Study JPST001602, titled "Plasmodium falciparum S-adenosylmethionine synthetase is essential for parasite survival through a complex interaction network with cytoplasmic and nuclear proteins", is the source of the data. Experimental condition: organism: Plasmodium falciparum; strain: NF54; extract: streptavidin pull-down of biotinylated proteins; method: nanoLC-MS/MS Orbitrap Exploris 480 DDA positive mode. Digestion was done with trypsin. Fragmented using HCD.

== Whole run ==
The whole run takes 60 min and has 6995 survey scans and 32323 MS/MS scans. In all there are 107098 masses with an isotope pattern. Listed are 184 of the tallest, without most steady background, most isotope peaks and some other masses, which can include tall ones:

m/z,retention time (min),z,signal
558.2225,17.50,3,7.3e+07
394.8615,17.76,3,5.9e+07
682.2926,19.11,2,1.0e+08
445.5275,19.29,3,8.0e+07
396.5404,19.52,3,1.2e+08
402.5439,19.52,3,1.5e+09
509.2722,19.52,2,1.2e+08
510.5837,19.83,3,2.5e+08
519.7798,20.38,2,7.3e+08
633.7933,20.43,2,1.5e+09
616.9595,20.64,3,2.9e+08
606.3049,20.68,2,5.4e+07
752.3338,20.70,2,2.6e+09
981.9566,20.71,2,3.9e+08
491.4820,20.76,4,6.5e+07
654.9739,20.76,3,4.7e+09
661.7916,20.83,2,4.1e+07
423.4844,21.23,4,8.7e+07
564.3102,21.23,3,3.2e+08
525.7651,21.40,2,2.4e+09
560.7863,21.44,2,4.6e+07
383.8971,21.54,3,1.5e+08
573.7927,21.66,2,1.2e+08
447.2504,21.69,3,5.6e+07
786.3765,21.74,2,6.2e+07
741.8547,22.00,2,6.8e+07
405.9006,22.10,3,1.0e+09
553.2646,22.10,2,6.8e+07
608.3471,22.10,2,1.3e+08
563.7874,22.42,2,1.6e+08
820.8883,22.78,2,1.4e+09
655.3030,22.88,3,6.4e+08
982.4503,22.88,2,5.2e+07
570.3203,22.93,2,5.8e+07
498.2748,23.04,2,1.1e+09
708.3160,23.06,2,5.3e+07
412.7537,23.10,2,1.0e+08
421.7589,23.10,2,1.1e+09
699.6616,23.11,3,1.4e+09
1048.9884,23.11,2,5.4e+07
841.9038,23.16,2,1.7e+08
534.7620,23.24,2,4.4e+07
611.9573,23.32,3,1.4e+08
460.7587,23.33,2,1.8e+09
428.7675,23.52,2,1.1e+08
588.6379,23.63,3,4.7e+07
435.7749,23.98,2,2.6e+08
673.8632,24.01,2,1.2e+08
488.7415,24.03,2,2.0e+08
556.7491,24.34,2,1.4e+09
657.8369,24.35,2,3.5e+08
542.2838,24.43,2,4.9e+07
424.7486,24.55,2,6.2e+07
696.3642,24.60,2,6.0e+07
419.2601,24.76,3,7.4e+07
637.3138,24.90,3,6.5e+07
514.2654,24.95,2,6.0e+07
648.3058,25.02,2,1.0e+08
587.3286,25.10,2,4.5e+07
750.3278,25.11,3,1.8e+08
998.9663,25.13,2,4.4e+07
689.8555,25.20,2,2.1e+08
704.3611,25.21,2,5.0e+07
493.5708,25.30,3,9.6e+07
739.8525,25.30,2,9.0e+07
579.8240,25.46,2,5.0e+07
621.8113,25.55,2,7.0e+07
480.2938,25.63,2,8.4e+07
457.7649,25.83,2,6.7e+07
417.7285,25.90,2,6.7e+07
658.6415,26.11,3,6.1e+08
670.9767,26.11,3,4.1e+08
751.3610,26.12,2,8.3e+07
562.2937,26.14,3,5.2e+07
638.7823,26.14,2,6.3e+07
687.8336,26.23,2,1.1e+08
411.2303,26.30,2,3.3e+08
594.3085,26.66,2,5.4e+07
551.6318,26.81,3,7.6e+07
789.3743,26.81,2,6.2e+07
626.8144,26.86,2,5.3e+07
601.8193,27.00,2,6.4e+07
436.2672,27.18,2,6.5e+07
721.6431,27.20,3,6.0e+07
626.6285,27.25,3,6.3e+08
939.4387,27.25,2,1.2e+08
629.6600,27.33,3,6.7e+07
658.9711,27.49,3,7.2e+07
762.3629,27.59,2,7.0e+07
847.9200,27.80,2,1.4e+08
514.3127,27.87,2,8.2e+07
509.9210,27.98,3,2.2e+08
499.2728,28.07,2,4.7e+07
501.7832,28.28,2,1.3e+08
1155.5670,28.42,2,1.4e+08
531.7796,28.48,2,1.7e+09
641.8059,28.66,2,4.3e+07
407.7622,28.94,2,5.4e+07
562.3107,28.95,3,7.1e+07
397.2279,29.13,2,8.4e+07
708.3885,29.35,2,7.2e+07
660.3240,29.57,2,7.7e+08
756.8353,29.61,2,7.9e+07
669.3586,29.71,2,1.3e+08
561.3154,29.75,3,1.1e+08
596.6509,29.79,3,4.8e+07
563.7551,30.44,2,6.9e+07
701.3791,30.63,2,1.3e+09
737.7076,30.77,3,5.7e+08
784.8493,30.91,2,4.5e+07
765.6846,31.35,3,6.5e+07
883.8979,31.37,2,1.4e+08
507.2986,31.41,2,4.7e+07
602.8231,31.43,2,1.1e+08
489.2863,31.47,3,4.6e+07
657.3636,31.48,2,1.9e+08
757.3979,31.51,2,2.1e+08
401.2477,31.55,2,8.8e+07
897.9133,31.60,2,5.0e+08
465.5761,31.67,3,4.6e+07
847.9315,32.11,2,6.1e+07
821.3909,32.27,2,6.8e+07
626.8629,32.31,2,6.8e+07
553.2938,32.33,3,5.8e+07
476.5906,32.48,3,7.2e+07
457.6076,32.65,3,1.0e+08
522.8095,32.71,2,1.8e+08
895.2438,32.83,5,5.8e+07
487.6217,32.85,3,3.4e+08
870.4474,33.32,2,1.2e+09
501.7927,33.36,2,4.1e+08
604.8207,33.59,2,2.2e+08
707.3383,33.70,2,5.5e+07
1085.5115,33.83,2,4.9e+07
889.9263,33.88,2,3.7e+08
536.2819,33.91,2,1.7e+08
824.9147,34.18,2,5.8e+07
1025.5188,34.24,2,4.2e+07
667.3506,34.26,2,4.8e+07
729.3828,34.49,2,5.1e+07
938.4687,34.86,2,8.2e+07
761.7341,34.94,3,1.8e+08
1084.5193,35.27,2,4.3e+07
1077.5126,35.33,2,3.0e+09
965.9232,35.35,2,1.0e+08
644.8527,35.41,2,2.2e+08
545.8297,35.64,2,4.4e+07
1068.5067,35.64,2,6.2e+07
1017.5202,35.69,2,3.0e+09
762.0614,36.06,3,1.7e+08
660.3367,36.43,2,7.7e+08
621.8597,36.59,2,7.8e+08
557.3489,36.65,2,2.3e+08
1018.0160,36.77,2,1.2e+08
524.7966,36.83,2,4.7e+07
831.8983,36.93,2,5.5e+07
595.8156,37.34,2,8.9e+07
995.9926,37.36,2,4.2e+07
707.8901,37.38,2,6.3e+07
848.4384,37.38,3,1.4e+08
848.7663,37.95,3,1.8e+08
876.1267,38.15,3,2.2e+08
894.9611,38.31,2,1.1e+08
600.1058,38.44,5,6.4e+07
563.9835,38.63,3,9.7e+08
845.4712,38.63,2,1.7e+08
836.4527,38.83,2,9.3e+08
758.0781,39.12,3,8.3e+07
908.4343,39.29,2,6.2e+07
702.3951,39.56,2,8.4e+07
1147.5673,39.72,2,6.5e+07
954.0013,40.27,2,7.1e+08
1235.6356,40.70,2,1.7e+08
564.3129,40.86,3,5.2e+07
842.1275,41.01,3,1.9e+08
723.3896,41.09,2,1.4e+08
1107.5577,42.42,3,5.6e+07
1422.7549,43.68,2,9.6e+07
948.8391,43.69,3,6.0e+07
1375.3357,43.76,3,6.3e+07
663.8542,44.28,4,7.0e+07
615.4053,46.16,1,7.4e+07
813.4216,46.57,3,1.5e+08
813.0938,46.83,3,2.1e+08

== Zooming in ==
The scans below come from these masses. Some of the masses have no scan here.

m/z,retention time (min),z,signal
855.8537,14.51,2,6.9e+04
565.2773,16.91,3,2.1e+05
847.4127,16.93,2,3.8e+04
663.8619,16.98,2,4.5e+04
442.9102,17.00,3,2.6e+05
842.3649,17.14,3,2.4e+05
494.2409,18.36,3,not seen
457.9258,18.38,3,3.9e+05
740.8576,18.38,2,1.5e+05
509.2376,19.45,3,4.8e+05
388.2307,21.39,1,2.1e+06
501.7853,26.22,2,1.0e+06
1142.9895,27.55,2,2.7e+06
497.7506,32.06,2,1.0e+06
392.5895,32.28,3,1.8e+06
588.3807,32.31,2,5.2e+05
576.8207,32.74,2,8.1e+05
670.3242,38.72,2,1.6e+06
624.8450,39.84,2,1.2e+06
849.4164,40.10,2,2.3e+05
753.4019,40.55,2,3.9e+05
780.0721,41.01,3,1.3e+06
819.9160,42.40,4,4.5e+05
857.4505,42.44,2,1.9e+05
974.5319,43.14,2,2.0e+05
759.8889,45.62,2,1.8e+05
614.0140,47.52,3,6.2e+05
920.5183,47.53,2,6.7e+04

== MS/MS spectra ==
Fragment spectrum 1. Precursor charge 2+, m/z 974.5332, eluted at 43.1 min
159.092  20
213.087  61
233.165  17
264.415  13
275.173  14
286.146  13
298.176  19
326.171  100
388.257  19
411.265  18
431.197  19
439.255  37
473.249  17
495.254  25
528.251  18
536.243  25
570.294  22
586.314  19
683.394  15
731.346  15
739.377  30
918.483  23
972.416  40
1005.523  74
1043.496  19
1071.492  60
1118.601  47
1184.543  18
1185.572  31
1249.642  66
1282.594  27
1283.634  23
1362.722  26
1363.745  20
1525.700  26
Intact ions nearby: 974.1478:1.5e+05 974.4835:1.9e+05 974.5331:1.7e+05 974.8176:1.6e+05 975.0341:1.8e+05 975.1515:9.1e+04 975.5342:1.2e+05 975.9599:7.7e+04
Best candidate: LFPDIIMISSTNDIIQK [90%]
Peak identities:
ion	m/z
a2	233.165
y2	275.173
int(PDI)	326.171
y3	388.257
int(PDII)	439.255
int(PDIIM)	570.294
b5	586.314
y8	918.483
y9	1005.523
y10	1118.601
y11	1249.642
y12	1362.722
Probable co-eluting peptide: HYNISNDQVLVIGDAENDIAMLSNFK, charge 3, m/z 974.15; its peaks: y4 495.254, b4 528.251, y6 739.377, b8 972.416, b11 1283.634

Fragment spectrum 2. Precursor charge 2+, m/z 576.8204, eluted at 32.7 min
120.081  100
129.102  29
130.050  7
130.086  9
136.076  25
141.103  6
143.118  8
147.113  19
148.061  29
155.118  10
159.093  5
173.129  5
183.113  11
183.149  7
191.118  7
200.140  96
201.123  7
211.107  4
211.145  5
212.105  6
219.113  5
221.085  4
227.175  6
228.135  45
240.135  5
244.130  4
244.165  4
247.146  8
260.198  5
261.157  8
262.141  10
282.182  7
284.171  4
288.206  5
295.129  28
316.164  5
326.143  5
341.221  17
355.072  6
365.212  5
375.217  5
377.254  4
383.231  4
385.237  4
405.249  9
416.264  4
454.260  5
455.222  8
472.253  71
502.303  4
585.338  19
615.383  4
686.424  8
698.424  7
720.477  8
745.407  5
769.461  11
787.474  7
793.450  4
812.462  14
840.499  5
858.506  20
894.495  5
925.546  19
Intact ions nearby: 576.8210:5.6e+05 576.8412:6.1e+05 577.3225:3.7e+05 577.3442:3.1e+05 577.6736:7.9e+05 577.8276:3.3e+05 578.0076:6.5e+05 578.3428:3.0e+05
Best candidate: KIYPLATAFE [99%]
Peak identities:
ion	m/z
imm F	120.081
y1-H2O	130.050
imm Y	136.076
y1	148.061
int(ATA)	244.130
int(PLA)	282.182
y2	295.129
a3	377.254
int(PLAT)	383.231
b7-H2O²⁺	385.237
b3	405.249
b4	502.303
b5	615.383
b6	686.424
b7-H2O	769.461
b7	787.474
b8-H2O	840.499
b8	858.506
Probable co-eluting peptide: NILNILPNNK, charge 2, m/z 576.84; its peaks: y1 147.113, b2 228.135, y2 261.157, b3 341.221, y4 472.253, y5 585.338, y6 698.424, y7 812.462, y8 925.546

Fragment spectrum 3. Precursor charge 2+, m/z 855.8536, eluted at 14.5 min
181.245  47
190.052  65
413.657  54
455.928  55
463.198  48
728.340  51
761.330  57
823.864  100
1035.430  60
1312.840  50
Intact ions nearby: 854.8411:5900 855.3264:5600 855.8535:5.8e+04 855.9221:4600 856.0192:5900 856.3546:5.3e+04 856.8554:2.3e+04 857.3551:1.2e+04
Best candidate: (ac)-M(ox)EDNKEENC(cam)ELNK [60%] / something else [40%]
Peak identities:
ion	m/z
b1	190.052
y12²⁺	761.330
y8	1035.430

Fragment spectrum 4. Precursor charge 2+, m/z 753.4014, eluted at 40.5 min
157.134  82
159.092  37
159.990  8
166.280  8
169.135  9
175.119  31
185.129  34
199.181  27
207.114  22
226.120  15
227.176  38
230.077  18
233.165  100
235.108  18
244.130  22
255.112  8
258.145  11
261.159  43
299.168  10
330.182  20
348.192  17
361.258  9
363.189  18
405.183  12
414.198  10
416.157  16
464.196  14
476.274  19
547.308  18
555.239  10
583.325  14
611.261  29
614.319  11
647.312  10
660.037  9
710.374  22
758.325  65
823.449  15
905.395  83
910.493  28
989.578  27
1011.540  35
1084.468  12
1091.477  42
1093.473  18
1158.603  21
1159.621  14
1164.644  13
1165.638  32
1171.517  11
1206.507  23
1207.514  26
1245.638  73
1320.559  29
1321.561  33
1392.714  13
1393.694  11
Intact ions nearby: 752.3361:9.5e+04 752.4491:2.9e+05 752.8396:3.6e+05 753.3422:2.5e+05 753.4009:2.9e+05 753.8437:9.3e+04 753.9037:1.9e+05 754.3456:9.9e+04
Best candidate: IFSFTSLYALSEK [99%]
Peak identities:
ion	m/z
a2	233.165
y2-H2O	258.145
b2	261.159
b3-H2O	330.182
b3	348.192
y3	363.189
y4	476.274
y5	547.308
y11-H2O²⁺	614.319
y6	710.374
y7	823.449
y8	910.493
y9	1011.540
y10	1158.603
y11	1245.638
y12	1392.714

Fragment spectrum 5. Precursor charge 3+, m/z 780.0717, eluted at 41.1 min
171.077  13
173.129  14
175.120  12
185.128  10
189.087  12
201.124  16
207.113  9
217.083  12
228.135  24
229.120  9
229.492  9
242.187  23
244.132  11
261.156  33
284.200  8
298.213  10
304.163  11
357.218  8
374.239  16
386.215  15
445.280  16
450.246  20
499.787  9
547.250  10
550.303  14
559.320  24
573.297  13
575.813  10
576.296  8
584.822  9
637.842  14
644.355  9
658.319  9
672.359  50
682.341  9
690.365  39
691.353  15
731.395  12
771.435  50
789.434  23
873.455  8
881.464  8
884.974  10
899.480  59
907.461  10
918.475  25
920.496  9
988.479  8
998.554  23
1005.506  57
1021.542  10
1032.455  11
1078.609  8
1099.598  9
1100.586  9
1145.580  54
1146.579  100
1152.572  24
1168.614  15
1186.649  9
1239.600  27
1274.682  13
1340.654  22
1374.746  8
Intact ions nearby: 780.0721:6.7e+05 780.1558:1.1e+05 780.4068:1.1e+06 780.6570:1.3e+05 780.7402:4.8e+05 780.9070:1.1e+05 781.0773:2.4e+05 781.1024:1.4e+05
Best candidate: KLDDSIVQVTSFSEVMNALNK [99%]
Peak identities:
ion	m/z
int(TS-H2O)	171.077
int(SI-CO)	173.129
int(AL)	185.128
int(TS)	189.087
int(SI)	201.124
int(SE)	217.083
int(VQ)	228.135
int(LD)	229.120
b2	242.187
y2-NH3	244.132
y2	261.156
b3	357.218
y3	374.239
b7²⁺	386.215
y4	445.280
b8²⁺	450.246
b9²⁺	499.787
b10²⁺	550.303
y5	559.320
b11-H2O²⁺	584.822
b6	672.359
y6	690.365
b7	771.435
y7	789.434
b8-H2O	881.464
b8	899.480
y8	918.475
y9-NH3	988.479
b9	998.554
y9	1005.506
b10	1099.598
y10	1152.572
b11-H2O	1168.614
b11	1186.649
y11	1239.600
y12	1340.654

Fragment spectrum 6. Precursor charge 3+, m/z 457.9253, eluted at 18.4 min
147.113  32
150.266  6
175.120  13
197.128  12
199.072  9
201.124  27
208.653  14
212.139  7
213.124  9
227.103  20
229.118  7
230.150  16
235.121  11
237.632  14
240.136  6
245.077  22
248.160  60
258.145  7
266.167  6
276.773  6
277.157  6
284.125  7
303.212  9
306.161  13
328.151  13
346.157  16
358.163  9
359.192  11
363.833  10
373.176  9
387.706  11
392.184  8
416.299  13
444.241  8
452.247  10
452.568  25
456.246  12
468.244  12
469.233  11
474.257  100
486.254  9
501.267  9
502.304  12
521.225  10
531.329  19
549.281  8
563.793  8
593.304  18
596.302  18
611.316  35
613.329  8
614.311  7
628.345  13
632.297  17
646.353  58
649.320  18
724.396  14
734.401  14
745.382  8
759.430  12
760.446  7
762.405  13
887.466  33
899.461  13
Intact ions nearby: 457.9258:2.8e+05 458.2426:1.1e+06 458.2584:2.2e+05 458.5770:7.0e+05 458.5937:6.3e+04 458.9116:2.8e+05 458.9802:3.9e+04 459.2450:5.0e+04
Best candidate: KLENQIDDLKR [98%]
Peak identities:
ion	m/z
y1	175.120
y3²⁺	208.653
y4²⁺	266.167
y2	303.212
y3	416.299
prec-NH3³⁺	452.247
b4-NH3	468.244
y8²⁺	501.267
y4	531.329
b5-NH3	596.302
b5	613.329
y5-H2O	628.345
y5	646.353
y6	759.430
Probable co-eluting peptide: KEDIYIHPETK, charge 3, m/z 458.24; its peaks: y1 147.113, y2 248.160, b2 258.145, y4 474.257, b4 486.254, y5 611.316, b5 649.320, y6 724.396, b6 762.405, y7 887.466, b7 899.461

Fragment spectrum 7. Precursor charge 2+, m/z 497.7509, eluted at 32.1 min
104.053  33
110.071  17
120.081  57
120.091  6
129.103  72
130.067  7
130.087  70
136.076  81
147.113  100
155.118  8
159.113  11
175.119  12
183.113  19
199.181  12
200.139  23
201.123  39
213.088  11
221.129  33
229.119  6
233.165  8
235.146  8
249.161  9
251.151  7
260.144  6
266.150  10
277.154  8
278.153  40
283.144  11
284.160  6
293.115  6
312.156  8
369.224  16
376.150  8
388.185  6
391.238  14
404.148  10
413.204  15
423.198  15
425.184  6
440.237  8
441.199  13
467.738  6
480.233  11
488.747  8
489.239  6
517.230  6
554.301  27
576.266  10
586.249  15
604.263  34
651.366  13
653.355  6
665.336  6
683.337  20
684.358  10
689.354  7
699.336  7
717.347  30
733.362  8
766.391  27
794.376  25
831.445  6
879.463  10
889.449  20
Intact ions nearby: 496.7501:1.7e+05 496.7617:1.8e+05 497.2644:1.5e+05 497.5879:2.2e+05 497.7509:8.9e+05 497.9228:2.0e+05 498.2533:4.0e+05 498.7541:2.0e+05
Best candidate: DLT(-h2o)EYLMK [75%] / DLTE(-h2o)YLMK [15%]
Peak identities, assuming the first:
ion	m/z
imm M	104.053
y1-H2O	129.103
y1-NH3	130.087
imm Y	136.076
y1	147.113
a2	201.123
int(T(-h2o)E)	213.088
b2	229.119
int(YL-CO)	249.161
y2-H2O	260.144
int(YL)	277.154
y2	278.153
a3	284.160
int(EY)	293.115
b3	312.156
int(T(-h2o)EY)	376.150
y3	391.238
a4	413.204
y7²⁺	440.237
b4	441.199
prec-H2O²⁺	488.747
prec-NH3²⁺	489.239
y4	554.301
a5	576.266
b5-H2O	586.249
b5	604.263
y5-H2O	665.336
a6	689.354
b6-H2O	699.336
b6	717.347
y7	879.463

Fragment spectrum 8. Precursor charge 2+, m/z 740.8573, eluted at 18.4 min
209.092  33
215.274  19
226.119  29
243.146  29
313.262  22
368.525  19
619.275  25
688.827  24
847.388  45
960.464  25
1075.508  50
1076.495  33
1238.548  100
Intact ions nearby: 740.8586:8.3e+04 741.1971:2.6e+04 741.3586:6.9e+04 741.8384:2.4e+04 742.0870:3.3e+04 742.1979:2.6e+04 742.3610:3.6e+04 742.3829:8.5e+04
Best candidate: NKYDIEVSENNR [90%]
Peak identities:
ion	m/z
b2-NH3	226.119
b2	243.146
y5	619.275
y7	847.388
y8	960.464
y9	1075.508
y10	1238.548

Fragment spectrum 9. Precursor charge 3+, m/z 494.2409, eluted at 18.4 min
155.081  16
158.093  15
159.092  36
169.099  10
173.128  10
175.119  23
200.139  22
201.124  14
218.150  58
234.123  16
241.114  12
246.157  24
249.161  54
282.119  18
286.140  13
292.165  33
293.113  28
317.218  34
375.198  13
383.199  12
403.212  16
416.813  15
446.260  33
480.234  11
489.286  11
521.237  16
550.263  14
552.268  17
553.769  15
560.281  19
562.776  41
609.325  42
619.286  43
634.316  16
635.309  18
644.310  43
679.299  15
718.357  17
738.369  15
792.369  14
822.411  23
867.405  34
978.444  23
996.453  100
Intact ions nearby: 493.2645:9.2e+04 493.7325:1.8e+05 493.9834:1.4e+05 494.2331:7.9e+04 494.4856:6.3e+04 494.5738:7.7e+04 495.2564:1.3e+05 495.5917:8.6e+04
Best candidate: NKYDIEVSENNR [90%]
Peak identities:
ion	m/z
y1-NH3	158.093
y1	175.119
y3	403.212
b4	521.237
y5	619.286
b5	634.316
y6	718.357

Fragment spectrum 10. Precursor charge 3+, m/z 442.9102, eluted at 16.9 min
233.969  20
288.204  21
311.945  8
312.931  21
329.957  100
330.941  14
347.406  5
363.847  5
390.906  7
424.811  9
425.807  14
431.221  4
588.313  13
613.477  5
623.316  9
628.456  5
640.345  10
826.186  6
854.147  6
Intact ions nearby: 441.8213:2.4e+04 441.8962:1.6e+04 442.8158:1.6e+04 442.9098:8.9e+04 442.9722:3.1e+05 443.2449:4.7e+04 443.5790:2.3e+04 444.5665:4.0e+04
Best candidate: KPVNSNVANDIR [90%]
Peak identities:
ion	m/z
y2	288.204
y5	588.313
b6-NH3	623.316
b6	640.345

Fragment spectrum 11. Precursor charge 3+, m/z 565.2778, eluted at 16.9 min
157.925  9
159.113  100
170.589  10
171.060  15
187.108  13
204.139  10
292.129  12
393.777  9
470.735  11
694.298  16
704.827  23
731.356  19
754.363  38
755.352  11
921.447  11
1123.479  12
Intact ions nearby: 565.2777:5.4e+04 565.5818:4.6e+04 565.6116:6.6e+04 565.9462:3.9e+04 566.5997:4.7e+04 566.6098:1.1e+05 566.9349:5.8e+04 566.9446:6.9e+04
Best candidate: SVVTEEQKVESDSEK [90%]
Peak identities:
ion	m/z
a2	159.113
b2	187.108
y6	694.298
y12²⁺	704.827
y13²⁺	754.363
b7-H2O	755.352
y8	921.447

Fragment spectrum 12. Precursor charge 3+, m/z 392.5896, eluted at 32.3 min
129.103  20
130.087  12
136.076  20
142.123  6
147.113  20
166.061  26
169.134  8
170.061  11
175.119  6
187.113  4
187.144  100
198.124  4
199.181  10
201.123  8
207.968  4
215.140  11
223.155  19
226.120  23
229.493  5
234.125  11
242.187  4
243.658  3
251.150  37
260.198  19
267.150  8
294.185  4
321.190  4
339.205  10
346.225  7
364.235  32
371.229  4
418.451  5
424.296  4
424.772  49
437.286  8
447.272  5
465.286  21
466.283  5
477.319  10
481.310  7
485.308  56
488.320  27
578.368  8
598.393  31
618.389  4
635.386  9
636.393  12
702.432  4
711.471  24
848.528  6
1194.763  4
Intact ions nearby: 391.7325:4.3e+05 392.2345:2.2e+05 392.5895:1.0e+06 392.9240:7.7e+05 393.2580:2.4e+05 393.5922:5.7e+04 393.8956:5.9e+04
Best candidate: TIIHILPQLK [99%]
Peak identities:
ion	m/z
y1-H2O	129.103
y1-NH3	130.087
y1	147.113
a2	187.144
int(PQ-CO)	198.124
b2	215.140
int(IH-CO)	223.155
int(PQ)	226.120
y2-H2O	242.187
int(IH)	251.150
y2	260.198
int(LPQ)	339.205
b6²⁺	346.225
int(IIH)	364.235
y3-NH3	371.229
y7²⁺	424.772
a4	437.286
b4-H2O	447.272
b4	465.286
int(IIHI)	477.319
y8²⁺	481.310
y4	485.308
b5	578.368
y5	598.393
y6	711.471
y7	848.528

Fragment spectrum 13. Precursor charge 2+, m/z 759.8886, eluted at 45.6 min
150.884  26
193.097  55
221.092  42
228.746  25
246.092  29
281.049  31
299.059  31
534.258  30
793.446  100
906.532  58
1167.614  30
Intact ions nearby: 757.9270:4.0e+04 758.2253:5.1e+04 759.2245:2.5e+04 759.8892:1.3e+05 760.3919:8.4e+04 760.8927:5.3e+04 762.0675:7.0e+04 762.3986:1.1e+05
Best candidate: GYMNFLAFSDLIK [90%]
Peak identities:
ion	m/z
a2	193.097
b2	221.092
int(MN)	246.092
y7	793.446
y8	906.532

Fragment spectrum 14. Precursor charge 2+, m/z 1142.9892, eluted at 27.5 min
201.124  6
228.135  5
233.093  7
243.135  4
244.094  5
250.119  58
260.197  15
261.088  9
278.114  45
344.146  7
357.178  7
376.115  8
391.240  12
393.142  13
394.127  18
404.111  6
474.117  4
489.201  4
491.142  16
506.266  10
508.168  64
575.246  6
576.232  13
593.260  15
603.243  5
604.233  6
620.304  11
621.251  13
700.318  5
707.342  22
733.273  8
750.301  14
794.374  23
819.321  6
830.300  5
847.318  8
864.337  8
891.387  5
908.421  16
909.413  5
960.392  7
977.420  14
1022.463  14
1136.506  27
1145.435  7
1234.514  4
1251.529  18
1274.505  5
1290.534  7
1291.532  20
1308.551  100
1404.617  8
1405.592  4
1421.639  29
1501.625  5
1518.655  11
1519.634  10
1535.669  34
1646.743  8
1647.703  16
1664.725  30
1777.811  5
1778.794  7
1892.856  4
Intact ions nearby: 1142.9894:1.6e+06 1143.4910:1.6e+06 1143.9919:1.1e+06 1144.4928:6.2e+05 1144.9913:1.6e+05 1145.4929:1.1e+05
Best candidate: NYDDIENLGDNNNSSNDMLK [99%]
Peak identities:
ion	m/z
int(NL)	228.135
int(IE)	243.135
int(EN)	244.094
a2	250.119
y2	260.197
b2-NH3	261.088
b2	278.114
int(DDI)	344.146
int(IEN)	357.178
b3-NH3	376.115
y3	391.240
b3	393.142
int(YDD)	394.127
b4-NH3	491.142
y4	506.266
b4	508.168
a5	593.260
b5-H2O	603.243
b5-NH3	604.233
y5	620.304
b5	621.251
y6	707.342
b6-NH3	733.273
b6	750.301
y7	794.374
b7-NH3	847.318
b7	864.337
y8-NH3	891.387
y8	908.421
b8-NH3	960.392
b8	977.420
y9	1022.463
y10	1136.506
y11-NH3	1234.514
y11	1251.529
y12-H2O	1290.534
y12-NH3	1291.532
y12	1308.551
y13-NH3	1404.617
y13	1421.639
y14-NH3	1518.655
y14	1535.669
y15-NH3	1647.703
y15	1664.725
y16	1777.811
y17	1892.856

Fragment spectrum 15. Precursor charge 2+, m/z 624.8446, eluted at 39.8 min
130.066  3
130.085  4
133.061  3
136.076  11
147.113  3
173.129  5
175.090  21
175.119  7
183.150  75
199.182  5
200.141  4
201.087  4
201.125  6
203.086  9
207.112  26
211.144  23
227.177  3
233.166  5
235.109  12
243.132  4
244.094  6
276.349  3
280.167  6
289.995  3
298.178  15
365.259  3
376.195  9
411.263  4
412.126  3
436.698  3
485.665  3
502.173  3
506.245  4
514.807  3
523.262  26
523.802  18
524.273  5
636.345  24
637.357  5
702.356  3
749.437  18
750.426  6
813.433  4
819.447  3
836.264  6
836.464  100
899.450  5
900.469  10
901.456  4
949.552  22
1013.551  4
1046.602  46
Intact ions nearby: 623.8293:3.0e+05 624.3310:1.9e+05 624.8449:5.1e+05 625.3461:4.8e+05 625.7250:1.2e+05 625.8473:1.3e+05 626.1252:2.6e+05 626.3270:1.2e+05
Best candidate: AMPISLLFSNR [99%]
Peak identities:
ion	m/z
int(IS-CO)	173.129
a2	175.090
y1	175.119
int(PI-CO)	183.150
int(LL-CO)	199.182
int(IS)	201.125
b2	203.086
int(FS-CO)	207.112
int(PI)	211.144
int(LL)	227.177
int(FS)	235.109
int(PIS-H2O)	280.167
int(PIS)	298.178
y3	376.195
int(PISL)	411.263
y9-H2O²⁺	514.807
y4	523.262
y9²⁺	523.802
y5	636.345
y6	749.437
y7-NH3	819.447
y7	836.464
y8	949.552
y9	1046.602

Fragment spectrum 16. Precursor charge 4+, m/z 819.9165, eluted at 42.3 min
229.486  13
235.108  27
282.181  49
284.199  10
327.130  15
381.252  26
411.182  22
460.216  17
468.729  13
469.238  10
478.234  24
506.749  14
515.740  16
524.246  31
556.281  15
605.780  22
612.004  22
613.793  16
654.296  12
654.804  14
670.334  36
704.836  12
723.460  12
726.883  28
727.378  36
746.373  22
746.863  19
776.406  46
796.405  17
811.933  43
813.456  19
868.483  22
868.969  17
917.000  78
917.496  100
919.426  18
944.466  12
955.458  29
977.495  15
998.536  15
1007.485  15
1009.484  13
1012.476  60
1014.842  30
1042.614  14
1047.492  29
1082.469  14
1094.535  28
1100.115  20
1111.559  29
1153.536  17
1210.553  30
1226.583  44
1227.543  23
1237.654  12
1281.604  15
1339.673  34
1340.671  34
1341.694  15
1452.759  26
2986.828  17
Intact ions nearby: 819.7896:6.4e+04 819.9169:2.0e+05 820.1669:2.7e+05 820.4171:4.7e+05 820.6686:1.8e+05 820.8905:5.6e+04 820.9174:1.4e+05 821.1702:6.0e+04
Best candidate: FSPDNLEHNVQYPLAVILDVGHNETAIDR [99%]
Peak identities:
ion	m/z
b2	235.108
int(PLA)	282.181
int(LAV)	284.199
int(PDN)	327.130
int(PLAV)	381.252
y8-H2O²⁺	469.238
y8²⁺	478.234
y9²⁺	506.749
y10²⁺	556.281
y11²⁺	613.793
y12²⁺	670.334
y13²⁺	726.883
y13²⁺ isotope	727.378
y14²⁺	776.406
y15²⁺	811.933
y16²⁺	868.483
y17²⁺	917.000
y17²⁺ isotope	917.496
y8	955.458
y18²⁺	998.536
y9	1012.476
y27³⁺	1014.842
y10-NH3	1094.535
y10	1111.559
b10	1153.536
y11	1226.583
y22²⁺	1237.654
b11	1281.604
y12	1339.673
y12 isotope	1340.671
y13	1452.759

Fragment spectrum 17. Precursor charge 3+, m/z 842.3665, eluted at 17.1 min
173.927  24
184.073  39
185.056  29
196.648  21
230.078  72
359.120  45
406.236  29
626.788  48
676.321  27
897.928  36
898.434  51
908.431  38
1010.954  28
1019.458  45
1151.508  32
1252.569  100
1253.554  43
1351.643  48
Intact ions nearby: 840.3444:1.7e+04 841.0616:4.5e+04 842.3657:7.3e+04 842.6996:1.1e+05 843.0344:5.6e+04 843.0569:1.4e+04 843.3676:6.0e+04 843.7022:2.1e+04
Best candidate: NDEENEDSQLVTNEGSDKDASTK [90%]
Peak identities:
ion	m/z
b2	230.078
b3	359.120
y4	406.236
y12²⁺	626.788
y13²⁺	676.321
y17²⁺	897.928
y17²⁺ isotope	898.434
y9	908.431
y19-NH3²⁺	1010.954
y19²⁺	1019.458
y11	1151.508
y12	1252.569
y13	1351.643

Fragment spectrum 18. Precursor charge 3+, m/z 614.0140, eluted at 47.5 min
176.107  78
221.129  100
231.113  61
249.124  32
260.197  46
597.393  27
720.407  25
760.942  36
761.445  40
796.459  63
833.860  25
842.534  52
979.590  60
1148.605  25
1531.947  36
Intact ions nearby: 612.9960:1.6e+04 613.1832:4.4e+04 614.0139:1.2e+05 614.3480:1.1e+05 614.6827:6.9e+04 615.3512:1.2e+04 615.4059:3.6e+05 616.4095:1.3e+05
Best candidate: FTAGLEELHGVLEAILK [90%]
Peak identities:
ion	m/z
a2	221.129
b2-H2O	231.113
b2	249.124
y2	260.197
y14²⁺	760.942
y14²⁺ isotope	761.445
y15²⁺	796.459
y8	842.534
y9	979.590

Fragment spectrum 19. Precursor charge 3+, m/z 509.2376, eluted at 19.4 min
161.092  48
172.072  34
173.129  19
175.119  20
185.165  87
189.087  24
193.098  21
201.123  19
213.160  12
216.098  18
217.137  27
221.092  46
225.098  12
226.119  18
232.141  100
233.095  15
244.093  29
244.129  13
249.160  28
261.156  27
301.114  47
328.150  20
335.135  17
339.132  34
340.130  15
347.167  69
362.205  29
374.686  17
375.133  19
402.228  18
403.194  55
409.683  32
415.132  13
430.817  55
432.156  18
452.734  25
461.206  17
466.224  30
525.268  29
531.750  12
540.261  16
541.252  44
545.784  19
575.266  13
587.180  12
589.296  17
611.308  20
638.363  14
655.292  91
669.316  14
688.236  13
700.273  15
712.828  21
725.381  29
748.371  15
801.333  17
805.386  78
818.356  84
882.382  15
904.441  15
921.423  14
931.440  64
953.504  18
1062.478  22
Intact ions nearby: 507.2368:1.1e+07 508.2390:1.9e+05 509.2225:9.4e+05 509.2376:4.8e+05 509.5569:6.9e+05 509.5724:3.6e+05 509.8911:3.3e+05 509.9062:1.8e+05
Best candidate: TSC(cam)SHDISLYTNK [99%]
Peak identities:
ion	m/z
a2	161.092
b2	189.087
y2-NH3	244.129
y2	261.156
y3	362.205
y4	525.268
y9²⁺	545.784
y10²⁺	589.296
y5	638.363
y11²⁺	669.316
b6	688.236
y12²⁺	712.828
y6	725.381
b7	801.333
y8	953.504

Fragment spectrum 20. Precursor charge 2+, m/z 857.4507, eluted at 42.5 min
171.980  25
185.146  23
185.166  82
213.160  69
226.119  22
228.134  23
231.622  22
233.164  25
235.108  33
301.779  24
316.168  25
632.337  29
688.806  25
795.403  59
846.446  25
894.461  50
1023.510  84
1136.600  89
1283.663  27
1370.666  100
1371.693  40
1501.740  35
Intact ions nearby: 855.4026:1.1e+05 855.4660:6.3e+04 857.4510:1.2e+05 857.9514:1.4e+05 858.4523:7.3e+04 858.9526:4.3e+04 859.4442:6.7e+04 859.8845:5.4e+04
Best candidate: VLMSFLEVYNETIR [99%]
Peak identities:
ion	m/z
a2	185.166
b2	213.160
int(SF)	235.108
y5	632.337
y6	795.403
y7	894.461
y8	1023.510
y9	1136.600
y10	1283.663
y12	1501.740

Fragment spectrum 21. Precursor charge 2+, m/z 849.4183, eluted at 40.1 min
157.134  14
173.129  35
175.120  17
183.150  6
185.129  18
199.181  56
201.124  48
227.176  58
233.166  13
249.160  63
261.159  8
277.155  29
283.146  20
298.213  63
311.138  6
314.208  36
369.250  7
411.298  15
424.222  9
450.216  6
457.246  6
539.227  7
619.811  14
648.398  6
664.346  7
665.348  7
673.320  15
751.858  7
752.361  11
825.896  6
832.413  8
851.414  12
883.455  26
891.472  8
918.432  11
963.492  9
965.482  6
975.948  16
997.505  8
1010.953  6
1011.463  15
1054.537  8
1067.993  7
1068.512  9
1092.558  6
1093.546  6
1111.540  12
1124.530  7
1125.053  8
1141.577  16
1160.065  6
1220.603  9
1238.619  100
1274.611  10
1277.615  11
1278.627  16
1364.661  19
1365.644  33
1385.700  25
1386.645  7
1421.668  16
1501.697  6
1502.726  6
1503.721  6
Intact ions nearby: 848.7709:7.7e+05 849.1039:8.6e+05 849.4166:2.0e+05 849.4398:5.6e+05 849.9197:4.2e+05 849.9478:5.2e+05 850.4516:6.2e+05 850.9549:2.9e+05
Best candidate: YIFYNNPISEYFK [99%]
Peak identities:
ion	m/z
a2	249.160
b2	277.155
b3	424.222
y3	457.246
y5	673.320
y7	883.455
y8	997.505
y9-H2O	1093.546
y9	1111.540
y10	1274.611
b11-H2O	1386.645
y11	1421.668
Probable co-eluting peptide: LIALLANGEFHSGEQLGETLGMSR, charge 3, m/z 848.43; its peaks: y1 175.120, b2 227.176, b3 298.213, b4 411.298, y4 450.216, y6 664.346, y9 963.492, y11 1220.603, y12 1277.615

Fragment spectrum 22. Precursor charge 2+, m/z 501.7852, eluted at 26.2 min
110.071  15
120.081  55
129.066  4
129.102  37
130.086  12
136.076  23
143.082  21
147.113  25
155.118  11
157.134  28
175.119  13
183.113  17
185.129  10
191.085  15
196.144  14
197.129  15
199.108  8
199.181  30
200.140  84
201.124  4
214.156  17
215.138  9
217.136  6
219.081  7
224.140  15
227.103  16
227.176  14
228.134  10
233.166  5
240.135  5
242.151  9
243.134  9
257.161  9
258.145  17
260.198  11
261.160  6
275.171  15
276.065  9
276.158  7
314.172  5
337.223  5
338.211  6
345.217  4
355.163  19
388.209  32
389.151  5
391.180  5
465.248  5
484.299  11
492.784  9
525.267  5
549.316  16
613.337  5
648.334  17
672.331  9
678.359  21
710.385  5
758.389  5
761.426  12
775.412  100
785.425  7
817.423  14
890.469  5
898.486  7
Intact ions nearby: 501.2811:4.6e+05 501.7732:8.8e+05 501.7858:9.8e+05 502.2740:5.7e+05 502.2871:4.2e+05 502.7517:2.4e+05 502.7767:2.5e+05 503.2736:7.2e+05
Best candidate: QLIFPEQK [99%]
Peak identities:
ion	m/z
imm F	120.081
y1-H2O	129.102
y1-NH3	130.086
y1	147.113
a2	214.156
b2-H2O	224.140
b2	242.151
y2-H2O	257.161
y2-NH3	258.145
y2	275.171
b3-H2O	337.223
b3-NH3	338.211
int(PEQ)	355.163
b4-H2O	484.299
prec-H2O²⁺	492.784
y5	648.334
b6-H2O	710.385
y6	761.426

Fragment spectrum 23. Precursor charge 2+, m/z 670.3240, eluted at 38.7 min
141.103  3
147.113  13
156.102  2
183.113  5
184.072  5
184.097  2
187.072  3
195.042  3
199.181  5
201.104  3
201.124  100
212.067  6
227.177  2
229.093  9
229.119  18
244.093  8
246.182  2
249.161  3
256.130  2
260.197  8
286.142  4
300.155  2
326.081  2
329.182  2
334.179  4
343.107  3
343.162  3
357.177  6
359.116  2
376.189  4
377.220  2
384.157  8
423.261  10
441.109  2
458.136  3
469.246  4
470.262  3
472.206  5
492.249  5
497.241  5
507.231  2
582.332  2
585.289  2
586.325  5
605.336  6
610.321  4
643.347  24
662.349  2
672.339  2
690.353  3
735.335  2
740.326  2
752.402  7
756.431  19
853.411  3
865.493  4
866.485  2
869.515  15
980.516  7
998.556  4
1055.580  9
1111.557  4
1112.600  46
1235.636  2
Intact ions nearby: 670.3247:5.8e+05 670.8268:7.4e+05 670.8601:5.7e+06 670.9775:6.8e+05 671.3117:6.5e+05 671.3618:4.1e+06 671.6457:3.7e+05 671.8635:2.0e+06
Best candidate: NNMDLFIDMVK [99%]
Peak identities:
ion	m/z
y1	147.113
b2-NH3	212.067
b2	229.093
y2	246.182
b3-NH3	343.107
y3	377.220
b4-NH3	458.136
y4	492.249
y5	605.336
y6	752.402
y7	865.493
y8	980.516
y9	1111.557
Probable co-eluting peptide: DLGGELLGYYIK, charge 2, m/z 670.86; its peaks: b2 229.119, y2 260.197, b3 286.142, b4 343.162, y3 423.261, b5 472.206, b6 585.289, y4 586.325, y5 643.347, y6 756.431, y7 869.515, y8 998.556, y9 1055.580, y10 1112.600

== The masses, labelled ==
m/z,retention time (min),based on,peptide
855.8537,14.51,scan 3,(ac)-M(ox)EDNKEENC(cam)ELNK (uncertain)
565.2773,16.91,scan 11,SVVTEEQKVESDSEK
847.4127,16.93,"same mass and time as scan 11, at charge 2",SVVTEEQKVESDSEK
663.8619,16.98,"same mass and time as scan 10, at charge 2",KPVNSNVANDIR
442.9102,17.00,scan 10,KPVNSNVANDIR
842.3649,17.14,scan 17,NDEENEDSQLVTNEGSDKDASTK
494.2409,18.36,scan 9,NKYDIEVSENNR
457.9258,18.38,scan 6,KLENQIDDLKR
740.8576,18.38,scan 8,NKYDIEVSENNR
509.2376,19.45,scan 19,TSC(cam)SHDISLYTNK
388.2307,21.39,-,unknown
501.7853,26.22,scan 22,QLIFPEQK
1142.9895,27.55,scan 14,NYDDIENLGDNNNSSNDMLK
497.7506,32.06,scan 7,DLT(-h2o)EYLMK (site uncertain)
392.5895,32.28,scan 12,TIIHILPQLK
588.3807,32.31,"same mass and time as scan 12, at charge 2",TIIHILPQLK
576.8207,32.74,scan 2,KIYPLATAFE
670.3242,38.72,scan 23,NNMDLFIDMVK
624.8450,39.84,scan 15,AMPISLLFSNR
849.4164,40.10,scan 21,YIFYNNPISEYFK
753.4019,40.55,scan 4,IFSFTSLYALSEK
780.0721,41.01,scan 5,KLDDSIVQVTSFSEVMNALNK
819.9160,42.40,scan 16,FSPDNLEHNVQYPLAVILDVGHNETAIDR
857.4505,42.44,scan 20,VLMSFLEVYNETIR
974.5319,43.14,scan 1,LFPDIIMISSTNDIIQK
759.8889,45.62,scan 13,GYMNFLAFSDLIK
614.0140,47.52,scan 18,FTAGLEELHGVLEAILK
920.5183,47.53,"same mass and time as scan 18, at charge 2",FTAGLEELHGVLEAILK